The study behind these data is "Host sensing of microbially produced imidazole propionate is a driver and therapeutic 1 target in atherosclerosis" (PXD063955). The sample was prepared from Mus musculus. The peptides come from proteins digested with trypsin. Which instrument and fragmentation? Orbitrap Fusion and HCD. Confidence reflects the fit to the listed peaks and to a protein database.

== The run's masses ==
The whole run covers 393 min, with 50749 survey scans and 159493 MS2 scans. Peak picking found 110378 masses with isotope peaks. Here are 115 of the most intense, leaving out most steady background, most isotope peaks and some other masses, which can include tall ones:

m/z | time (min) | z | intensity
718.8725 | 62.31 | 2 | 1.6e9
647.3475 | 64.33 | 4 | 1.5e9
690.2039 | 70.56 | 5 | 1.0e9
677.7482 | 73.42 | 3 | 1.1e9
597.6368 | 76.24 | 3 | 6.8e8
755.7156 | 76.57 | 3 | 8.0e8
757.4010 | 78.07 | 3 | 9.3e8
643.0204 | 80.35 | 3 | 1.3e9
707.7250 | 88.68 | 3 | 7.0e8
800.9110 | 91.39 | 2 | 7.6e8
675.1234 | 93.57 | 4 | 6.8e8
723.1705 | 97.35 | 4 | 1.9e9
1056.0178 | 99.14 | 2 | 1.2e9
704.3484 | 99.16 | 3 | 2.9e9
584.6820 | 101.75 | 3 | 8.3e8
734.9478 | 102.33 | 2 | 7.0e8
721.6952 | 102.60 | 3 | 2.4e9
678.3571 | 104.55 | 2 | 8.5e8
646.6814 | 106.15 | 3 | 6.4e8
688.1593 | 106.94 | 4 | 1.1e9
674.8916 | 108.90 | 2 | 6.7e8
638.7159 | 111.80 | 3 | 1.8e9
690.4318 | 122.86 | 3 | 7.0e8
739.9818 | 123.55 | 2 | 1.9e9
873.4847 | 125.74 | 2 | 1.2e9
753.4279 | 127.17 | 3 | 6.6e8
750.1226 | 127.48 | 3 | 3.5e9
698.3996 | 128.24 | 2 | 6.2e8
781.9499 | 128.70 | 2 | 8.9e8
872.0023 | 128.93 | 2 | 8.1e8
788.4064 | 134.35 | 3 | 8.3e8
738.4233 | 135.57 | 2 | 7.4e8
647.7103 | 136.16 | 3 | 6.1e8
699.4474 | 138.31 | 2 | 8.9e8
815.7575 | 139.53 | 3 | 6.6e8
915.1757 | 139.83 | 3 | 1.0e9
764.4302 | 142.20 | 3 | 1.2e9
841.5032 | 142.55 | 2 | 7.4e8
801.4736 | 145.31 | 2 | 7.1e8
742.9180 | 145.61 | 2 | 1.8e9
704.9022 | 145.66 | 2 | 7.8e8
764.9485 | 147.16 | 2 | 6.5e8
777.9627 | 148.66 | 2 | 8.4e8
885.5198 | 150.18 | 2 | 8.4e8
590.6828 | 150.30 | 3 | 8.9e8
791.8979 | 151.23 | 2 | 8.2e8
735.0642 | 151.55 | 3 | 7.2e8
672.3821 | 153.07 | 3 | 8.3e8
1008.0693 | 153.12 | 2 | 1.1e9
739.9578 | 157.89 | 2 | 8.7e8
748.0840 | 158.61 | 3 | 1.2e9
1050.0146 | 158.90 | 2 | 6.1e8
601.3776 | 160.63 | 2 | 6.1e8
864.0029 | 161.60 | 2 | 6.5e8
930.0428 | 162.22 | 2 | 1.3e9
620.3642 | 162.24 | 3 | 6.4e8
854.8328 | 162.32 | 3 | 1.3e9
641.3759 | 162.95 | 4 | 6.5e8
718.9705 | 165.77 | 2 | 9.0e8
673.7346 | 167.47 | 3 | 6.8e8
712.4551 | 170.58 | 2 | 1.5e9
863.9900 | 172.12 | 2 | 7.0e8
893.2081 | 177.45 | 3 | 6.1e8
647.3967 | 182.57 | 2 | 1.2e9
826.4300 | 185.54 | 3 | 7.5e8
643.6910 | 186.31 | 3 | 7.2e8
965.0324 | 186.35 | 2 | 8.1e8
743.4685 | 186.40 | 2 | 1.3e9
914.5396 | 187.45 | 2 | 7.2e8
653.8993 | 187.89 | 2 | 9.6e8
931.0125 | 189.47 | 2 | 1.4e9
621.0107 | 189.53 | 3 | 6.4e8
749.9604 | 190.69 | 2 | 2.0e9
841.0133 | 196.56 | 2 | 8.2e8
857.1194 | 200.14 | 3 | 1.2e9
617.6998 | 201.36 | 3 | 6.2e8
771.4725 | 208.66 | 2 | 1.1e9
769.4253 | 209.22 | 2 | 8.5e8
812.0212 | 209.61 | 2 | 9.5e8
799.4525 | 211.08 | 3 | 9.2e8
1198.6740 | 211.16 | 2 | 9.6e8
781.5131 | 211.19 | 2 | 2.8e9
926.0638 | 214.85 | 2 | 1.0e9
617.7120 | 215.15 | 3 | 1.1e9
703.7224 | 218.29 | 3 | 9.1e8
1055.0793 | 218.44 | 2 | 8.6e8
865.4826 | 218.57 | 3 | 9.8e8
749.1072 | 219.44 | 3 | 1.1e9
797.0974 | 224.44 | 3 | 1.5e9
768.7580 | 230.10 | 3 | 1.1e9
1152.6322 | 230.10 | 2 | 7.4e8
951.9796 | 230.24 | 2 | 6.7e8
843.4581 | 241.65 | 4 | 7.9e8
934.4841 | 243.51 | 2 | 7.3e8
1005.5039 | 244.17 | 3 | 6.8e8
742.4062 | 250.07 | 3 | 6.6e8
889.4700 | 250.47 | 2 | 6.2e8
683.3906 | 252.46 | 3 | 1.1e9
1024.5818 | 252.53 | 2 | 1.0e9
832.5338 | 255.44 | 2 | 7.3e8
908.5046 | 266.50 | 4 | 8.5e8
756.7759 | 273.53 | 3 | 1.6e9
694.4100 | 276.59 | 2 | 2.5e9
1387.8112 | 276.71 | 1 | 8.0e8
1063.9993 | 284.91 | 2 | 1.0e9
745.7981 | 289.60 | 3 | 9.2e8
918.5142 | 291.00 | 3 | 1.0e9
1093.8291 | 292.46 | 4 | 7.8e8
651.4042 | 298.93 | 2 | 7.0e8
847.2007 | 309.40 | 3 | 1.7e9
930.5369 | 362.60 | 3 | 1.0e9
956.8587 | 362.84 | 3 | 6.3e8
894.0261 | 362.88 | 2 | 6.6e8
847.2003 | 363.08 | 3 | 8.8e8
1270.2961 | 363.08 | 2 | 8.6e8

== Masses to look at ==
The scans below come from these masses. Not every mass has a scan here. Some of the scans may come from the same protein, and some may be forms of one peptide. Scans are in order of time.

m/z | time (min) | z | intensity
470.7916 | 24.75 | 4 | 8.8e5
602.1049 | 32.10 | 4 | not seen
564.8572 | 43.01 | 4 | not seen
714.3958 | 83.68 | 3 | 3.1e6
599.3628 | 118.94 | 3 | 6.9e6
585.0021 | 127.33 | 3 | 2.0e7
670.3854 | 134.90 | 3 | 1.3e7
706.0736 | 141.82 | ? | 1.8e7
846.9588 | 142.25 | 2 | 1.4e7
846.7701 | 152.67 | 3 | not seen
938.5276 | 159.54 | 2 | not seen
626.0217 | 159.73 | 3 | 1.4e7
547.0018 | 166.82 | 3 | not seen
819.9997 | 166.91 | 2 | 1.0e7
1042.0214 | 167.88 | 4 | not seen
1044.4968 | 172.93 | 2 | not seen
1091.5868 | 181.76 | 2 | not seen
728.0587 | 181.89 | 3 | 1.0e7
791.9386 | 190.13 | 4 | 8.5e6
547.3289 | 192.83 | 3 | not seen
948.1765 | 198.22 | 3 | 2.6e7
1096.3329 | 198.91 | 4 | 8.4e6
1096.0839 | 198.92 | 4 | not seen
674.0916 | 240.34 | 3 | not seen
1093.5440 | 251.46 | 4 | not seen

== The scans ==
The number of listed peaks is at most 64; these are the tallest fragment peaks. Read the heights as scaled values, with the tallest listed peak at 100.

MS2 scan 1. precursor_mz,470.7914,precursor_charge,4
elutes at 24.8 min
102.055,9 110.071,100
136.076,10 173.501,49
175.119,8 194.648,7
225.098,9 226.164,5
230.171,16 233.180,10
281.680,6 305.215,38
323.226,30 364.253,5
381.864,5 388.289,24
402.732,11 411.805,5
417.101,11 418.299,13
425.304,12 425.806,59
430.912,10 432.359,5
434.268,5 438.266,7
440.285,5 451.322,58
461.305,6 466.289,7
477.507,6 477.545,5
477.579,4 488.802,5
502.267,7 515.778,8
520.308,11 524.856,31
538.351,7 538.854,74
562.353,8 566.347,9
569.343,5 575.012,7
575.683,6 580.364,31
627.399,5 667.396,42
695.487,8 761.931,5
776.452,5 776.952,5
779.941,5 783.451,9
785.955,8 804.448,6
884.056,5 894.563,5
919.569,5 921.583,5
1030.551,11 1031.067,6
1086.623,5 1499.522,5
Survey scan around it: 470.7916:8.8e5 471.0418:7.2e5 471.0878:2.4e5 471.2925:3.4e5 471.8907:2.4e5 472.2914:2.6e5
Candidates, best first:
1) [TMTpro]-IK[TMTpro]PEHSEK[TMTpro] | 0.99
Protein: Calpastatin (Cast, P51125)
Matched peaks:
102.055 imm(E)
110.071 imm(H)
225.098 int HS
226.164 y1++
281.680 y2-H2O++
305.215 whole tag
402.732 y4++
418.299 b1
425.806 b2++
434.268 b6+++
451.322 y1
466.289 precursor-H2O++++
515.778 y6++
538.854 b4++
562.353 y2-H2O
580.364 y2
667.396 y3
804.448 y4
1030.551 y6

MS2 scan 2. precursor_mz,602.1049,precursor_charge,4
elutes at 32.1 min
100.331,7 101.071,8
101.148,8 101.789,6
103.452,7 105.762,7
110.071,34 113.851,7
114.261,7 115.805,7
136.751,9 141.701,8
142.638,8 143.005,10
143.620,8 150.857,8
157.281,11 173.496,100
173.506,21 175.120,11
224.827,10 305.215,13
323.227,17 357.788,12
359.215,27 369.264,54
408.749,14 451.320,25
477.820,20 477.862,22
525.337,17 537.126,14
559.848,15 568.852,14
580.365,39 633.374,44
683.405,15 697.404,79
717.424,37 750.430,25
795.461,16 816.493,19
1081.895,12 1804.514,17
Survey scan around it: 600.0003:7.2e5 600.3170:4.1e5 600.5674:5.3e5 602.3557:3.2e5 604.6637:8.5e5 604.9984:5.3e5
Candidates, best first:
1) [TMTpro]-K[TMTpro]PQSSEQPVVHEK[TMTpro] | 0.99
Protein: Calpastatin (Cast, P51125)
Matched peaks:
101.071 imm(Q)
110.071 imm(H)
305.215 whole tag
359.215 y3++
369.264 b1++
408.749 y4++
451.320 y1
525.337 b4++
559.848 b5-H2O++
568.852 b5++
580.365 y2
633.374 b6++
697.404 b7++
717.424 y3
795.461 b9++
816.493 y4

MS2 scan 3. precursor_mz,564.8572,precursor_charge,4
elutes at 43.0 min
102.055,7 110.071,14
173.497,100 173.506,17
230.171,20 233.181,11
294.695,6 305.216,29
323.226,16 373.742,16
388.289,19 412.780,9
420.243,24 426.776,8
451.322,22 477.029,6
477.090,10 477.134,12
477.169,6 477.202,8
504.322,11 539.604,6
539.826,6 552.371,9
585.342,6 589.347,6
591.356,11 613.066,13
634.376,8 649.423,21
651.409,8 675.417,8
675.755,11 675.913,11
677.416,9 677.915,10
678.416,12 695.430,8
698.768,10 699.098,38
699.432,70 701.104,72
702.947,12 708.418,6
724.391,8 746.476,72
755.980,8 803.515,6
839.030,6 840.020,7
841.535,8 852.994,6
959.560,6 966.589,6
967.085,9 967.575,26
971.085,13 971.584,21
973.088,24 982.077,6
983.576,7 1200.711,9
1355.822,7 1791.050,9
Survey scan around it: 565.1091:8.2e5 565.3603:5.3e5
Candidates, best first:
1) [TMTpro]-DK[TMTpro]PEK[TMTpro]PPTK[TMTpro] | 0.99
Protein: Calpastatin (Cast, P51125)
Matched peaks:
102.055 imm(E)
305.216 whole tag
373.742 y4++
420.243 b1
426.776 b2++
451.322 y1
504.322 b5+++
539.826 b4++
552.371 y2
613.066 y8+++
649.423 y3
702.947 y7++
746.476 y4
755.980 b5++

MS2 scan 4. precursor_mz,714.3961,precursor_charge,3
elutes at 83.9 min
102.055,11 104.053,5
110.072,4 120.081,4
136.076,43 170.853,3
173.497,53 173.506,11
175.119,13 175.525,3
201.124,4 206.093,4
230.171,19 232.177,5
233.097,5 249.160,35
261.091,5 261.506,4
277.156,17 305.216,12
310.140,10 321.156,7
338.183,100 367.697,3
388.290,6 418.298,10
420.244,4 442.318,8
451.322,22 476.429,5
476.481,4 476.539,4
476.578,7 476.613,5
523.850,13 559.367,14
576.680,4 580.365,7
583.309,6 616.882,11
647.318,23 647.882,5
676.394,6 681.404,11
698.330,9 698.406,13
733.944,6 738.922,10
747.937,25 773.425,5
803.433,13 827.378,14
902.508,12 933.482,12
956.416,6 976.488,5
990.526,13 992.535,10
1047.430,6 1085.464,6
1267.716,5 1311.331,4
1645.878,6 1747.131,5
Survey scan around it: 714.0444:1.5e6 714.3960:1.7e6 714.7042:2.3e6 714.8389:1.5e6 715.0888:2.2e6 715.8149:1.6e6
Candidates, best first:
1) [TMTpro]-LGEK[TMTpro]EETVPPDYR | 0.99
Protein: Calpastatin (Cast, P51125)
Matched peaks:
102.055 imm(E)
136.076 imm(Y)
175.119 y1
305.216 whole tag
310.140 int PPD
321.156 y2-NH3
338.183 y2
418.298 b1
647.318 y5
647.882 b6++
698.406 b7++
747.937 b8++
902.508 b11++
976.488 y8

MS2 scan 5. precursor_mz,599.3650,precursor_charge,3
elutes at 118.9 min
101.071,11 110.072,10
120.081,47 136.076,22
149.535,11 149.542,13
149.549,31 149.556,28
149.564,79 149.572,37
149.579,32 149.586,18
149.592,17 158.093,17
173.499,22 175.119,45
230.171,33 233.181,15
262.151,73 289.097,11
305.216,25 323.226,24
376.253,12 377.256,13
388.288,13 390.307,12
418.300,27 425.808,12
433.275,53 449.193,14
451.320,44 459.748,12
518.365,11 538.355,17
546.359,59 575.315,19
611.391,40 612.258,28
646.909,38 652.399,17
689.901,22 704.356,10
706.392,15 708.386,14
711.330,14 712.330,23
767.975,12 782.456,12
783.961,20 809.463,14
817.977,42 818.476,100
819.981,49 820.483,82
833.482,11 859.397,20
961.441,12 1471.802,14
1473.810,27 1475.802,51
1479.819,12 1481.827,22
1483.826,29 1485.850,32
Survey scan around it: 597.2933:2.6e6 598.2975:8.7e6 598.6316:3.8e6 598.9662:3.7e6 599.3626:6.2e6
Candidates, best first:
1) [TMTpro]-IK[TMTpro]ELEAIESR | 0.99
Protein: Filamin A-interacting protein 1-like (Filip1l, Q6P6L0)
Matched peaks:
158.093 y1-NH3
175.119 y1
262.151 y2
305.216 whole tag
390.307 a1
418.300 b1
425.808 b2++
538.355 b4-NH3++
575.315 y5
611.391 b5++
646.909 b6++
689.901 y9++
704.356 y6
767.975 b8++

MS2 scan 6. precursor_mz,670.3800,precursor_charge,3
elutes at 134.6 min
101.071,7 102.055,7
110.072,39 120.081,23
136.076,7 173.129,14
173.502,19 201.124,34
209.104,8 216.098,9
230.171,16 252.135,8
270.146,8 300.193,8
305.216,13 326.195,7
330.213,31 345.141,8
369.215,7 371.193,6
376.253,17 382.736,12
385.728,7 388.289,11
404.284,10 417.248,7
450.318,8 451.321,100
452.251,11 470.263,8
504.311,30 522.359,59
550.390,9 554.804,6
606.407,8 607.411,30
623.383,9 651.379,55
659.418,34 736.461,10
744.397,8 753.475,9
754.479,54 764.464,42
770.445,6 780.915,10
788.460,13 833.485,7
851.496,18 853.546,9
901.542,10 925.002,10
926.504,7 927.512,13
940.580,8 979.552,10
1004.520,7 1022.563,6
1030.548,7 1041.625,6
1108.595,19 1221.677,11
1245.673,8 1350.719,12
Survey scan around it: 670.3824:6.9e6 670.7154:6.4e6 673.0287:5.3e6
Candidates, best first:
1) [TMTpro]-AQFLSQELEHAK[TMTpro] | 0.99
Protein: Filamin A-interacting protein 1-like (Filip1l, Q6P6L0)
Matched peaks:
101.071 imm(Q)
102.055 imm(E)
110.072 imm(H)
120.081 imm(F)
173.129 int LS-CO
201.124 int LS
209.104 int HA
216.098 int SQ
305.216 whole tag
330.213 y3++
345.141 int SQE
371.193 int QEL
376.253 b1
385.728 y4-H2O++
451.321 y1
504.311 b2
522.359 y2
623.383 a3
651.379 b3
659.418 y3
744.397 b10++
764.464 b4
770.445 y4-H2O
788.460 y4
833.485 b5-H2O
851.496 b5
901.542 y5
979.552 b6
1108.595 b7
1221.677 b8
1245.673 y8
1350.719 b9

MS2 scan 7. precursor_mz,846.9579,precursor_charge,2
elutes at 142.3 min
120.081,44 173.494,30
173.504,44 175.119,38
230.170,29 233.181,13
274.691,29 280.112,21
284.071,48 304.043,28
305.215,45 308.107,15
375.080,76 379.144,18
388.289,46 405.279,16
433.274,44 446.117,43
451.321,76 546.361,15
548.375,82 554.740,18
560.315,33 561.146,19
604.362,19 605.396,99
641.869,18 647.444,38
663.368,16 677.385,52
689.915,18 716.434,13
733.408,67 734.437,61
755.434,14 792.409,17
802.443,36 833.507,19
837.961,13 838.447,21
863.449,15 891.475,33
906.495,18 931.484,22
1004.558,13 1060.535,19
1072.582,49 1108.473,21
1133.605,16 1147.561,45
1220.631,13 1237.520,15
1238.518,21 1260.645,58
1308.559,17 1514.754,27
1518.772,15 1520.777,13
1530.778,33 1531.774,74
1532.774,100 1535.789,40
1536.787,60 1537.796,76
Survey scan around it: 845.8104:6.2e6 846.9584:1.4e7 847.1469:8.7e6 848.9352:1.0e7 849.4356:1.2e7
Candidates, best first:
1) [TMTpro]-QLSEELESLNAR | 0.99
Protein: Filamin A-interacting protein 1-like (Filip1l, Q6P6L0)
Matched peaks:
175.119 y1
305.215 whole tag
405.279 a1
433.274 b1
546.361 b2
560.315 y5
605.396 a3
802.443 y7
837.961 precursor-H2O++
838.447 precursor-NH3++
891.475 b5
931.484 y8
1004.558 b6
1060.535 y9
1133.605 b7
1147.561 y10
1220.631 b8
1260.645 y11

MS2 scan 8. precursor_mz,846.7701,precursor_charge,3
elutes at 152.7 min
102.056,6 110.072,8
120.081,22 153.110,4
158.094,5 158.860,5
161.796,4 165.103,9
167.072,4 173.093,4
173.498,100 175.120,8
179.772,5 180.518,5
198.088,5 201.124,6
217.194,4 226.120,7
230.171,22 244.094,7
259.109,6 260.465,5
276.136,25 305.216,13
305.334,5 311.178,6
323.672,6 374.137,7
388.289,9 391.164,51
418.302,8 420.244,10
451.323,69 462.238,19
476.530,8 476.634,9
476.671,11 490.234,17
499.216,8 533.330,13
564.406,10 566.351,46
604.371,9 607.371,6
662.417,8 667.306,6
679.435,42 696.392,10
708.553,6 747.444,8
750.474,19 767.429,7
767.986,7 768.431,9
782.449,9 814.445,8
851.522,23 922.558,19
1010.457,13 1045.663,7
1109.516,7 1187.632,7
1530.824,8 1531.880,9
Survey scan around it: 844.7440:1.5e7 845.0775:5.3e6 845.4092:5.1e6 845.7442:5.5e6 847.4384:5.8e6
Candidates, best first:
1) FQDVPSAGGESVAGGGTVATALDK[TMTpro] | 0.90
Protein: Calpastatin (Cast, P51125)
Matched peaks:
102.056 imm(E)
120.081 imm(F)
173.093 int AT
201.124 int TV
244.094 int QD
259.109 b2-NH3
276.136 b2
305.216 whole tag
374.137 b3-NH3
391.164 b3
451.323 y1
462.238 a4
490.234 b4
499.216 int PSAGGE
566.351 y2
679.435 y3
750.474 y4
767.429 y14-NH3++
851.522 y5
922.558 y6

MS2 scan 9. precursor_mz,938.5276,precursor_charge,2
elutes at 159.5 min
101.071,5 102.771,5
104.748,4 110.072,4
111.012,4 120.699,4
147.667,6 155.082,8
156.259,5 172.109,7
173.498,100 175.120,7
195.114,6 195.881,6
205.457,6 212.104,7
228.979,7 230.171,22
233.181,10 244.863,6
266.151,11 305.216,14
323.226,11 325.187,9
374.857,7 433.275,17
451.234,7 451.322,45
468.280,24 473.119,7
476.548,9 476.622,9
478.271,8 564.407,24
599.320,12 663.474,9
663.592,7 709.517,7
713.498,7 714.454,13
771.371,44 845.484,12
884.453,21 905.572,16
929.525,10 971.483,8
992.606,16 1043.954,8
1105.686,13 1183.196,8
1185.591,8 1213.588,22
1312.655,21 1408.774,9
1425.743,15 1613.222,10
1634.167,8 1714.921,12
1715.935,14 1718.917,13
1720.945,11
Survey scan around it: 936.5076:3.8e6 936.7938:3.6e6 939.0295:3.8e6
Candidates, best first:
1) [TMTpro]-YMGDLSGGQVLK[TMTpro] | 0.99
Protein: Heme oxygenase 2 (Hmox2, O70252)
Matched peaks:
101.071 imm(Q)
305.216 whole tag
451.322 y1
468.280 b1
564.407 y2
599.320 b2
663.474 y3
771.371 b4
884.453 b5
905.572 y6
929.525 precursor-H2O++
971.483 b6
992.606 y7
1105.686 y8
1185.591 a9
1213.588 b9
1312.655 b10
1408.774 y11
1425.743 b11

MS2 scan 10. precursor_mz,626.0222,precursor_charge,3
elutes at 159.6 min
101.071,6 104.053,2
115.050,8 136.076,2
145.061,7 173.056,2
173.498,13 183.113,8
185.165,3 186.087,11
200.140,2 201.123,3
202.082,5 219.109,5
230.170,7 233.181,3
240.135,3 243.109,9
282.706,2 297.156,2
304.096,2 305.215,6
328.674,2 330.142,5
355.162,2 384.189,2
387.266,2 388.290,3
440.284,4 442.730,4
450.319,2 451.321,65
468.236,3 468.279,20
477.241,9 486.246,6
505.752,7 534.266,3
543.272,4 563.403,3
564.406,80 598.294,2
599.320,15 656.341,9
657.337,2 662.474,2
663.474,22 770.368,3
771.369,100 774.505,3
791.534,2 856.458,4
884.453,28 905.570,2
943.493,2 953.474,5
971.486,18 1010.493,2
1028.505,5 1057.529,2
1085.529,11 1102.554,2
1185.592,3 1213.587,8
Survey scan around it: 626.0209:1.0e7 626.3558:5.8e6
Same neutral mass as scan 9, at another charge and at about the same time. Shared peaks include scan 9's b4, b5, b6, b9, y1, y2, y3 and y6.
Candidates, best first:
1) [TMTpro]-YMGDLSGGQVLK[TMTpro] | 0.99
Protein: Heme oxygenase 2 (Hmox2, O70252)
Matched peaks:
101.071 imm(Q)
104.053 imm(M)
115.050 int GG
136.076 imm(Y)
145.061 int SG
173.056 int GD
183.113 int LS-H2O
186.087 int GQ
201.123 int LS
202.082 int SGG
243.109 int GGQ
282.706 y2++
304.096 int MGD
305.215 whole tag
330.142 int SGGQ
440.284 a1
451.321 y1
468.279 b1
564.406 y2
599.320 b2
656.341 b3
663.474 y3
771.369 b4
774.505 y4-NH3
791.534 y4
856.458 a5
884.453 b5
905.570 y6
943.493 a6
953.474 b6-H2O
971.486 b6
1010.493 b7-H2O
1028.505 b7
1057.529 a8
1085.529 b8
1185.592 a9
1213.587 b9

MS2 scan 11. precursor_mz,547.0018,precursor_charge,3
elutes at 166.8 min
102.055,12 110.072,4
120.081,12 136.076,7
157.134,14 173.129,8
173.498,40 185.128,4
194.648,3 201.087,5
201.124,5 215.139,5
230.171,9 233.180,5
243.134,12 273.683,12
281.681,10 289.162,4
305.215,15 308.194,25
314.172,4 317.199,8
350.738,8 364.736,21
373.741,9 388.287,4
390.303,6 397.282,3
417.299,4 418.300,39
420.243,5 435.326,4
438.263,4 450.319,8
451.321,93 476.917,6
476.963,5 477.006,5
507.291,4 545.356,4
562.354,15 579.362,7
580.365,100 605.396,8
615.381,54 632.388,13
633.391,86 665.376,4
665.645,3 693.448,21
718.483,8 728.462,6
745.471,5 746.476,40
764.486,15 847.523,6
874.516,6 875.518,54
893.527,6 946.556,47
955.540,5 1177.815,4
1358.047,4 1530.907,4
Candidates, best first:
1) [TMTpro]-LQSLEAIEK[TMTpro] | 0.99
Protein: Filamin A-interacting protein 1-like (Filip1l, Q6P6L0)
Matched peaks:
102.055 imm(E)
157.134 int AI-CO
173.129 int SL-CO
185.128 int AI
201.087 int EA
201.124 int SL
215.139 int LE-CO
243.134 int LE
281.681 y2-H2O++
305.215 whole tag
314.172 int LEA
373.741 y4-H2O++
390.303 a1
418.300 b1
438.263 y5-H2O++
451.321 y1
562.354 y2-H2O
580.365 y2
605.396 a3
615.381 b3-H2O
633.391 b3
693.448 y3
718.483 a4
728.462 b4-H2O
746.476 b4
764.486 y4
847.523 a5
875.518 b5
893.527 y5
946.556 b6

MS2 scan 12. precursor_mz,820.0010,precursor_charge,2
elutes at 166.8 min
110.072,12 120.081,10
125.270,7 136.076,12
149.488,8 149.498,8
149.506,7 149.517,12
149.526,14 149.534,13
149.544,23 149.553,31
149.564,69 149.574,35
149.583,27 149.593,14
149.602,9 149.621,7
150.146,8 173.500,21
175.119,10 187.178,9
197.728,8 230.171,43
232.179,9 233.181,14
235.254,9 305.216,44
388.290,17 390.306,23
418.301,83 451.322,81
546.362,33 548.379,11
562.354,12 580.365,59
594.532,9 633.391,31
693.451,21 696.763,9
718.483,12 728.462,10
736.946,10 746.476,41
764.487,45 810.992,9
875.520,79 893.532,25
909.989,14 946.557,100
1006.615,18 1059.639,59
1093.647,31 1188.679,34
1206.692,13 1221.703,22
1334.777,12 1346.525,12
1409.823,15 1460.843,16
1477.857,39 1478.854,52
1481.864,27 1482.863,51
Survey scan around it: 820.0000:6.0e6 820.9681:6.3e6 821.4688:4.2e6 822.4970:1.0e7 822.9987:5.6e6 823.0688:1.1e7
Same neutral mass as scan 11, at another charge and at about the same time. The peaks in common include scan 11's b4, b5, b6, y1, y2, y3, y4 and y5.
Candidates, best first:
1) [TMTpro]-LQSLEAIEK[TMTpro] | 0.99
Protein: Filamin A-interacting protein 1-like (Filip1l, Q6P6L0)
Matched peaks:
305.216 whole tag
390.306 a1
418.301 b1
451.322 y1
546.362 b2
562.354 y2-H2O
580.365 y2
633.391 b3
693.451 y3
718.483 a4
728.462 b4-H2O
746.476 b4
764.487 y4
810.992 precursor-H2O++
875.520 b5
893.532 y5
946.557 b6
1006.615 y6
1059.639 b7
1093.647 y7
1188.679 b8
1221.703 y8

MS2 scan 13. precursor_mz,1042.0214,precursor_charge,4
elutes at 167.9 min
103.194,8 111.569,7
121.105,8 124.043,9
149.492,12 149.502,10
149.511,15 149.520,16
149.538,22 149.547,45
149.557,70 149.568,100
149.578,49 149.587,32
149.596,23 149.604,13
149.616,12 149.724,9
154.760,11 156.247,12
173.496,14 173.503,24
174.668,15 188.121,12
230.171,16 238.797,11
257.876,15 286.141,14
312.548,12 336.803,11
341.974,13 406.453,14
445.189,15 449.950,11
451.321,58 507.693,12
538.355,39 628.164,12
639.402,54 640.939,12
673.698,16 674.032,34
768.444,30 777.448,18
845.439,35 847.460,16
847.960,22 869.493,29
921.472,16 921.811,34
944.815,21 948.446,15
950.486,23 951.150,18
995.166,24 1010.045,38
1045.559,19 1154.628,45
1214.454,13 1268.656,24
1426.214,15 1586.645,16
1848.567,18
Candidates, best first:
1) [TMTpro]-TEK[TMTpro]PDQDRDPIDALSEDLDSC[Carbamidomethyl]PSTTETSK[TMTpro] selected as M+2 | 0.90
Protein: Calpastatin (Cast, P51125)
Matched peaks:
286.141 int PST
451.321 y1
538.355 y2
639.402 y3
673.698 b12+++
674.032 b12+++ M+1
768.444 y4
845.439 b17+++
847.460 b9++
847.960 b9++ M+1
869.493 y5
921.472 b19+++
921.811 b19+++ M+1
950.486 b20+++
1010.045 b12++
1045.559 b13++
1154.628 y8

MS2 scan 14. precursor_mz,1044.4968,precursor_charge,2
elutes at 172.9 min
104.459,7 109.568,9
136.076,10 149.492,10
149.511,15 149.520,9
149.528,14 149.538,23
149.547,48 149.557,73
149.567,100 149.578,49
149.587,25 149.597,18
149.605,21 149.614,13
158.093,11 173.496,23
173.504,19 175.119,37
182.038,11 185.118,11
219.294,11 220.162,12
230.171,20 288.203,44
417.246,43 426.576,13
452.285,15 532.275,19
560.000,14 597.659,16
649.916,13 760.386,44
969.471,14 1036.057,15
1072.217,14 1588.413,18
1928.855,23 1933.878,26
Candidates, best first:
1) [TMTpro]-GEYGNSGIMDEVDELR | 0.90
Protein: Filamin A-interacting protein 1-like (Filip1l, Q6P6L0)
Matched peaks:
136.076 imm(Y)
158.093 y1-NH3
175.119 y1
288.203 y2
417.246 y3
532.275 y4
760.386 y6
969.471 b7

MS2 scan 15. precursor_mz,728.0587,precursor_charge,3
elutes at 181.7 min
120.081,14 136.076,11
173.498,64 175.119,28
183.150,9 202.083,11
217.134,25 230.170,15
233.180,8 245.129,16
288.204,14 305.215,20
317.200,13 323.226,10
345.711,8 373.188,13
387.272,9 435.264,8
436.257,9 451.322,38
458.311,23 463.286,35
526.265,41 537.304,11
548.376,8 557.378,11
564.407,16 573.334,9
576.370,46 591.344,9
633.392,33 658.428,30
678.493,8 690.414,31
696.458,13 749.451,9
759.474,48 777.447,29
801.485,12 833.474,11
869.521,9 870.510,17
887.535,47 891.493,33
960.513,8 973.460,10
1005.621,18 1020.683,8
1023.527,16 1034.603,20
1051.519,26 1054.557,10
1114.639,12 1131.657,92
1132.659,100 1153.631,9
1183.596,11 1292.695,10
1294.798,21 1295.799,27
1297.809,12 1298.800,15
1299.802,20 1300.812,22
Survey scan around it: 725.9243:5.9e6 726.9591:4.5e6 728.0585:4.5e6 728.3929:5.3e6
Candidates, best first:
1) [TMTpro]-GTLGGSNC[Carbamidomethyl]PFQTTVAVLR | 0.99
Protein: Heme oxygenase 2 (Hmox2, O70252)
Matched peaks:
120.081 imm(F)
175.119 y1
202.083 int SN
217.134 int PF-CO
245.129 int PF
288.204 y2
305.215 whole tag
373.188 int PFQ
387.272 y3
435.264 y8-H2O++
458.311 y4
463.286 b2
548.376 a3
557.378 y5
576.370 b3
633.392 b4
658.428 y6
690.414 b5
749.451 a6
759.474 y7
777.447 b6
869.521 y8-H2O
870.510 y8-NH3
887.535 y8
891.493 b7
1023.527 a8
1034.603 y9
1051.519 b8
1114.639 y10-NH3
1131.657 y10
1132.659 y10 M+1

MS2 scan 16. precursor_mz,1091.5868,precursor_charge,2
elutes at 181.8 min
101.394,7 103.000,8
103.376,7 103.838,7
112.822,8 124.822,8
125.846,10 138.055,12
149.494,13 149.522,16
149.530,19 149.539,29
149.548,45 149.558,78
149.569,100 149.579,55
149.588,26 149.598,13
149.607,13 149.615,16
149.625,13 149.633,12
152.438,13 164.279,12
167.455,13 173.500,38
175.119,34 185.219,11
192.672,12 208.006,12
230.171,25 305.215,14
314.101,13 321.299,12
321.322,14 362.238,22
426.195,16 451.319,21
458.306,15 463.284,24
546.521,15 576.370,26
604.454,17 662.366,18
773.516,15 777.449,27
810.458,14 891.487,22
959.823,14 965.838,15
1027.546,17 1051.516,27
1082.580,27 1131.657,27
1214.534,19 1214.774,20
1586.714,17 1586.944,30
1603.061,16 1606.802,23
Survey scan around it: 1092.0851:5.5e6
The same neutral mass as scan 15, at another charge and at about the same time. Recurring here: that scan's b2, b3, b6, b7, b8, y1, y4 and y10.
Candidates, best first:
1) [TMTpro]-GTLGGSNC[Carbamidomethyl]PFQTTVAVLR | 0.90
Protein: Heme oxygenase 2 (Hmox2, O70252)
Matched peaks:
175.119 y1
305.215 whole tag
362.238 b1
458.306 y4
463.284 b2
576.370 b3
777.449 b6
891.487 b7
1051.516 b8
1082.580 precursor-H2O++
1131.657 y10
1606.802 y15

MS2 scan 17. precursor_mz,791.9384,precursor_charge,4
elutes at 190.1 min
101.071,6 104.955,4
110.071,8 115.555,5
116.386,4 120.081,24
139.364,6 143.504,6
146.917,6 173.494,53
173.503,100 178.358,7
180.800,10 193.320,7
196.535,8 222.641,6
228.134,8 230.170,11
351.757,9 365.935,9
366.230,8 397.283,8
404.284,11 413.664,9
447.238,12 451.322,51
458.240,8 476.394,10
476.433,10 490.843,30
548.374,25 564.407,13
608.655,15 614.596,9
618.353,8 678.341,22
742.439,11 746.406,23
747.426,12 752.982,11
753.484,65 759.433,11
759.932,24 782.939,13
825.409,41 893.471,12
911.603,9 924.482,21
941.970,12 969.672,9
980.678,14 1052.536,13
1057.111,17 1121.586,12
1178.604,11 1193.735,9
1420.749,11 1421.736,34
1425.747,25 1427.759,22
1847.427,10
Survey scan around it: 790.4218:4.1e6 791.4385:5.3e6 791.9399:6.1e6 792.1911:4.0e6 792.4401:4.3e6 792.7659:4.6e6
Candidates, best first:
1) [TMTpro]-SN[Deamidated]GNFVQPGDLVLSHTPGQPLHIK[TMTpro] | 0.70
2) [TMTpro]-SNGN[Deamidated]FVQPGDLVLSHTPGQPLHIK[TMTpro] | 0.15
Too few site-determining ions to place the modification firmly.
Protein: Filamin A-interacting protein 1-like (Filip1l, Q6P6L0)
Matched peaks, assuming the first:
101.071 imm(Q)
110.071 imm(H)
120.081 imm(F)
366.230 y7+++
451.322 y1
564.407 y2
678.341 b4
825.409 b5
911.603 y5
924.482 b6
1052.536 b7
1057.111 y17++
1193.735 y8

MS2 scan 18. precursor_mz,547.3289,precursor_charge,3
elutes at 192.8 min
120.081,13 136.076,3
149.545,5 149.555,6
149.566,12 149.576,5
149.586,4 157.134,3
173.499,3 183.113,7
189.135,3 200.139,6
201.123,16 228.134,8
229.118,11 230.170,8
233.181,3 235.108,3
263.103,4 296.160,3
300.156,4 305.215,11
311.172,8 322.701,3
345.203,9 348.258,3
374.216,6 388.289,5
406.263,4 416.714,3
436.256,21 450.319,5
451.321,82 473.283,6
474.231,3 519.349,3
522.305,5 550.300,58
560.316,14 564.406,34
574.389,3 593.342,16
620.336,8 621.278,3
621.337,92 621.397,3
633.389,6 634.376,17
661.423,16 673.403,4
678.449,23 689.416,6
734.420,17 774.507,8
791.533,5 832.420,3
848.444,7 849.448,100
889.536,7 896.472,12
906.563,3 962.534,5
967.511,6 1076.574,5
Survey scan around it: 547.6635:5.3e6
Candidates, best first:
1) [TMTpro]-MNALDLNLK[TMTpro] | 0.99
Protein: Heme oxygenase 2 (Hmox2, O70252)
Matched peaks:
200.139 int LN-CO
201.123 int LD-CO
228.134 int LN
229.118 int LD
300.156 int ALD
305.215 whole tag
436.256 b1
451.321 y1
522.305 a2
550.300 b2
564.406 y2
593.342 a3
621.337 b3
661.423 y3-NH3
678.449 y3
734.420 b4
774.507 y4-NH3
791.533 y4
832.420 b5-NH3
849.448 b5
889.536 y5-NH3
906.563 y5
962.534 b6
1076.574 b7

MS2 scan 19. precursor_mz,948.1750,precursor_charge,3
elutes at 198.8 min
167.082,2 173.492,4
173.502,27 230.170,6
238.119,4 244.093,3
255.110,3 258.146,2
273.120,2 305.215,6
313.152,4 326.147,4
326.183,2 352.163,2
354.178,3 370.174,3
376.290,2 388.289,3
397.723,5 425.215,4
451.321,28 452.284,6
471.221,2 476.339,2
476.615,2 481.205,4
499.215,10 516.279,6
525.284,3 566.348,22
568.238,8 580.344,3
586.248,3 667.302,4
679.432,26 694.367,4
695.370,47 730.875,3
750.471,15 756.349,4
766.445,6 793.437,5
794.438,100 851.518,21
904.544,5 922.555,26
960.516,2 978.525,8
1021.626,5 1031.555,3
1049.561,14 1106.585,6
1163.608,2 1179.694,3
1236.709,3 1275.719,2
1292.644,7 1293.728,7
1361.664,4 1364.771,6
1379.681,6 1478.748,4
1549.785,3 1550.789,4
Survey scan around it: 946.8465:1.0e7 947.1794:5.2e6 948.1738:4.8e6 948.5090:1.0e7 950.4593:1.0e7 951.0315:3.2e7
Against scan 8, this peptide measures about 304.21 Da heavier. The peaks in common include scan 8's y1, y2, y3, y4, y5 and y6. Shifted by that mass: scan 8's b2 to 580.344, b3 to 695.370, b4 to 794.438.
Candidates, best first:
1) [TMTpro]-FQDVPSAGGESVAGGGTVATALDK[TMTpro] | 0.99
Protein: Calpastatin (Cast, P51125)
Matched peaks:
244.093 int QD
258.146 int SVA
273.120 int SAGG
305.215 whole tag
313.152 int PSAG
370.174 int PSAGG
451.321 y1
452.284 b1
499.215 int PSAGGE
566.348 y2
580.344 b2
679.432 y3
695.370 b3
750.471 y4
766.445 a4
794.438 b4
851.518 y5
904.544 y6-H2O
922.555 y6
960.516 b6-H2O
978.525 b6
1021.626 y7
1031.555 b7-H2O
1049.561 b7
1106.585 b8
1163.608 b9
1179.694 y9
1236.709 y10
1275.719 y11-H2O
1292.644 b10
1293.728 y11
1361.664 b11-H2O
1364.771 y12
1379.681 b11
1478.748 b12
1549.785 b13
1550.789 b13 M+1

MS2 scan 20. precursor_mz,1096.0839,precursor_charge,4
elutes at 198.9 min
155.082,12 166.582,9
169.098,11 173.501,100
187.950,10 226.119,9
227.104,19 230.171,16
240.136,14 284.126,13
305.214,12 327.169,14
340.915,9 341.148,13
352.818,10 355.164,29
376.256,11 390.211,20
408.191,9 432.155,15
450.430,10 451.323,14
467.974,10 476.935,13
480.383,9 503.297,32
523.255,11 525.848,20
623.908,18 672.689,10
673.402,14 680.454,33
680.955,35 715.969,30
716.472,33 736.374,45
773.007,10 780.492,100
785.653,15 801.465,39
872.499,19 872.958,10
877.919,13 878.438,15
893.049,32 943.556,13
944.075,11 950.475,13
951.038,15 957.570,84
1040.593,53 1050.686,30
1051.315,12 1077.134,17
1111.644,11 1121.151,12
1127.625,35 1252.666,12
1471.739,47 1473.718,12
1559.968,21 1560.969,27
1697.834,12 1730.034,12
Candidates, best first:
1) [TMTpro]-ALEK[TMTpro]PVLAEPQEPAASVDTAGPEPSC[Carbamidomethyl]SPAAGAAVLSQR selected as M+1 | 0.99
Protein: Zinc finger CCHC domain-containing protein 8 (Zcchc8, Q9CYA6)
Matched peaks:
155.082 int GP
169.098 int PA
226.119 int PQ
227.104 int EP
240.136 int PAA
284.126 int GPE
305.214 whole tag
327.169 int PAAS
355.164 int EPQ
376.256 b1
390.211 y3
432.155 int PSC[Carbamidomethyl]S
503.297 y4
523.255 int PQEPA
525.848 b4++
623.908 b6++
673.402 y6
680.454 b7++
680.955 b7++ M+1
715.969 b8++
716.472 b8++ M+1
736.374 y15++
780.492 b9++
801.465 y8
872.499 y9
893.049 b11++
957.570 b12++
1040.593 y11
1050.686 b4
1077.134 b15++
1111.644 b16-H2O++
1127.625 y12
1471.739 y15
1559.968 b9
1560.969 b9 M+1
1697.834 y17

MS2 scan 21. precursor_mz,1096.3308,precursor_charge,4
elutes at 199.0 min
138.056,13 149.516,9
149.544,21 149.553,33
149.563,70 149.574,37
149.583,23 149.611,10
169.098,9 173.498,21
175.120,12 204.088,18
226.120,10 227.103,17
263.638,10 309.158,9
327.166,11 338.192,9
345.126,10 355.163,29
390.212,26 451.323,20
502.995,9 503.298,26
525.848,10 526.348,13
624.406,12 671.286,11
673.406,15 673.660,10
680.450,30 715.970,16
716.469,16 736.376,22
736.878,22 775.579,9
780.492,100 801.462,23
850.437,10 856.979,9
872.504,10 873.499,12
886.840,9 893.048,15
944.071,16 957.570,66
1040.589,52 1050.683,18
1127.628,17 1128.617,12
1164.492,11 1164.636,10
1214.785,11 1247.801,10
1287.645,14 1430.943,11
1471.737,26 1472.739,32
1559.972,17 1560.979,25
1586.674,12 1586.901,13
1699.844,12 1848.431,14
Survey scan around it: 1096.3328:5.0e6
Candidates, best first:
1) [TMTpro]-ALEK[TMTpro]PVLAEPQEPAASVDTAGPEPSC[Carbamidomethyl]SPAAGAAVLSQR selected as M+2 | 0.90
Protein: Zinc finger CCHC domain-containing protein 8 (Zcchc8, Q9CYA6)
Matched peaks:
169.098 int PA
175.120 y1
226.120 int PQ
227.103 int EP
327.166 int PAAS
345.126 int PSC[Carbamidomethyl]
355.163 int EPQ
390.212 y3
503.298 y4
525.848 b4++
526.348 b4++ M+1
673.406 y6
680.450 b7++
715.970 b8++
716.469 b8++ M+1
736.376 y15++
736.878 y15++ M+1
780.492 b9++
801.462 y8
872.504 y9
873.499 y9 M+1
893.048 b11++
957.570 b12++
1040.589 y11
1050.683 b4
1127.628 y12
1287.645 y13
1430.943 b8
1471.737 y15
1472.739 y15 M+1
1559.972 b9
1560.979 b9 M+1

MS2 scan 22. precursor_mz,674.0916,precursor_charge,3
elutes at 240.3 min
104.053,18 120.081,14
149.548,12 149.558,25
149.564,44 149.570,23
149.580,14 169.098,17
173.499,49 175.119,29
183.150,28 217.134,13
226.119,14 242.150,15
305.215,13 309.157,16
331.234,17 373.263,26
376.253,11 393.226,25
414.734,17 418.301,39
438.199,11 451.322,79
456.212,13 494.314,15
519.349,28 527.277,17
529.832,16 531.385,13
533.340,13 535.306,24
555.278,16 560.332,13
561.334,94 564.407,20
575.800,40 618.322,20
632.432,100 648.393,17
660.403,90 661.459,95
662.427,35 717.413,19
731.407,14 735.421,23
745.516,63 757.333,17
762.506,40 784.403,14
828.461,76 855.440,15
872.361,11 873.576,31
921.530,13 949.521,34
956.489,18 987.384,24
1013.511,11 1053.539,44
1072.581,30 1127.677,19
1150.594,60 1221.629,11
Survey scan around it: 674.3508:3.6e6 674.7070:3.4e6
Candidates, best first:
1) [TMTpro]-ITILQNASITPIK[TMTpro] | 0.99
Protein: Filamin A-interacting protein 1-like (Filip1l, Q6P6L0)
Matched peaks:
305.215 whole tag
331.234 y3++
418.301 b1
451.322 y1
519.349 b2
564.407 y2
632.432 b3
661.459 y3
745.516 b4
762.506 y4
873.576 b5
1127.677 b8-H2O

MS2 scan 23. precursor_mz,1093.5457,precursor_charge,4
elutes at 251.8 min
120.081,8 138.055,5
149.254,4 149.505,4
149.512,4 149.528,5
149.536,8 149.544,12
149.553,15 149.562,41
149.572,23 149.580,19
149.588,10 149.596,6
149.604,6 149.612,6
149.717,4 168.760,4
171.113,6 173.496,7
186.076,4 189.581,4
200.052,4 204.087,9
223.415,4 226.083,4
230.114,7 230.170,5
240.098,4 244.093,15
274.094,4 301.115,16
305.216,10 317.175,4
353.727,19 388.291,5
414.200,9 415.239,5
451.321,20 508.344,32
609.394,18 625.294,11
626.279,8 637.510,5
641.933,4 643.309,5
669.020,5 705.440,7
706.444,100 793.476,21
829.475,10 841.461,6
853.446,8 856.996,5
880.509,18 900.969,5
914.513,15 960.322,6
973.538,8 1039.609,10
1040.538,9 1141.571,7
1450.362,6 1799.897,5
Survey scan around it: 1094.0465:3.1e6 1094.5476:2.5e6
Candidates, best first:
1) NEGITQPLPDSPK[TMTpro]PMGTDQAIDALSSDFTC[Carbamidomethyl]SSPTGK[TMTpro] | 0.90
Protein: Calpastatin (Cast, P51125)
Matched peaks:
120.081 imm(F)
171.113 int GI
226.083 b2-H2O
230.114 int TQ
244.093 b2
301.115 b3
305.216 whole tag
353.727 y4++
414.200 b4
451.321 y1
508.344 y2
609.394 y3
625.294 b6-H2O
626.279 b6-NH3
643.309 b6
706.444 y4
793.476 y5
829.475 int PDSPK[TMTpro]
841.461 b13++
853.446 b8
880.509 y6
1040.538 y7

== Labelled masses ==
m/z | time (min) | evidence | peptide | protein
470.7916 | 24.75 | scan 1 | [TMTpro]-IK[TMTpro]PEHSEK[TMTpro] | Cast
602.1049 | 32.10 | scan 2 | [TMTpro]-K[TMTpro]PQSSEQPVVHEK[TMTpro] | Cast
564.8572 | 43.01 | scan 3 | [TMTpro]-DK[TMTpro]PEK[TMTpro]PPTK[TMTpro] | Cast
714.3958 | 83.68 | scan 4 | [TMTpro]-LGEK[TMTpro]EETVPPDYR | Cast
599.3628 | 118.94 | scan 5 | [TMTpro]-IK[TMTpro]ELEAIESR | Filip1l
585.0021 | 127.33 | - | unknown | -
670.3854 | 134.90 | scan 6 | [TMTpro]-AQFLSQELEHAK[TMTpro] | Filip1l
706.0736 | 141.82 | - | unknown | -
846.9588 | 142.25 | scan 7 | [TMTpro]-QLSEELESLNAR | Filip1l
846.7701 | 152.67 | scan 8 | FQDVPSAGGESVAGGGTVATALDK[TMTpro] | Cast
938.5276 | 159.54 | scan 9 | [TMTpro]-YMGDLSGGQVLK[TMTpro] | Hmox2
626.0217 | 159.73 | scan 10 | [TMTpro]-YMGDLSGGQVLK[TMTpro] | Hmox2
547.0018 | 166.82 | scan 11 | [TMTpro]-LQSLEAIEK[TMTpro] | Filip1l
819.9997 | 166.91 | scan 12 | [TMTpro]-LQSLEAIEK[TMTpro] | Filip1l
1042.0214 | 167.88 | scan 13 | [TMTpro]-TEK[TMTpro]PDQDRDPIDALSEDLDSC[Carbamidomethyl]PSTTETSK[TMTpro] selected as M+2 | Cast
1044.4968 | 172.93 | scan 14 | [TMTpro]-GEYGNSGIMDEVDELR | Filip1l
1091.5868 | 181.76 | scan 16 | [TMTpro]-GTLGGSNC[Carbamidomethyl]PFQTTVAVLR | Hmox2
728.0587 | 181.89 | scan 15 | [TMTpro]-GTLGGSNC[Carbamidomethyl]PFQTTVAVLR | Hmox2
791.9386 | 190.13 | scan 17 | [TMTpro]-SN[Deamidated]GNFVQPGDLVLSHTPGQPLHIK[TMTpro] (site uncertain) | Filip1l
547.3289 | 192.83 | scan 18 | [TMTpro]-MNALDLNLK[TMTpro] | Hmox2
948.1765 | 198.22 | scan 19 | [TMTpro]-FQDVPSAGGESVAGGGTVATALDK[TMTpro] | Cast
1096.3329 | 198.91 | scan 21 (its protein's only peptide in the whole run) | [TMTpro]-ALEK[TMTpro]PVLAEPQEPAASVDTAGPEPSC[Carbamidomethyl]SPAAGAAVLSQR selected as M+2 | Zcchc8 (rests on one peptide)
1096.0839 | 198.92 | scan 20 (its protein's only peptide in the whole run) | [TMTpro]-ALEK[TMTpro]PVLAEPQEPAASVDTAGPEPSC[Carbamidomethyl]SPAAGAAVLSQR selected as M+1 | Zcchc8 (rests on one peptide)
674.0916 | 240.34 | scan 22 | [TMTpro]-ITILQNASITPIK[TMTpro] | Filip1l
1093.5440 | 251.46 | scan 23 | NEGITQPLPDSPK[TMTpro]PMGTDQAIDALSSDFTC[Carbamidomethyl]SSPTGK[TMTpro] | Cast

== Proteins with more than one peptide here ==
- Scans 1, 2, 3, 4, 8, 13, 19 and 23: 7 peptides of Calpastatin (Cast, P51125). These scans cover residues 117-129, 181-204, 293-328, 548-560, 677-684, 706-714 and 716-744 of its 788 residues.
- Scans 5, 6, 7, 11, 12, 14, 17 and 22: 7 peptides of Filamin A-interacting protein 1-like (Filip1l, Q6P6L0). These scans cover residues 359-374, 455-476, 590-598, 668-679, 880-903 and 944-956 of its 1131 residues.
- Scans 9, 10, 15, 16 and 18: 3 peptides of Heme oxygenase 2 (Hmox2, O70252). These scans cover residues 156-167, 205-213 and 274-291 of its 315 residues.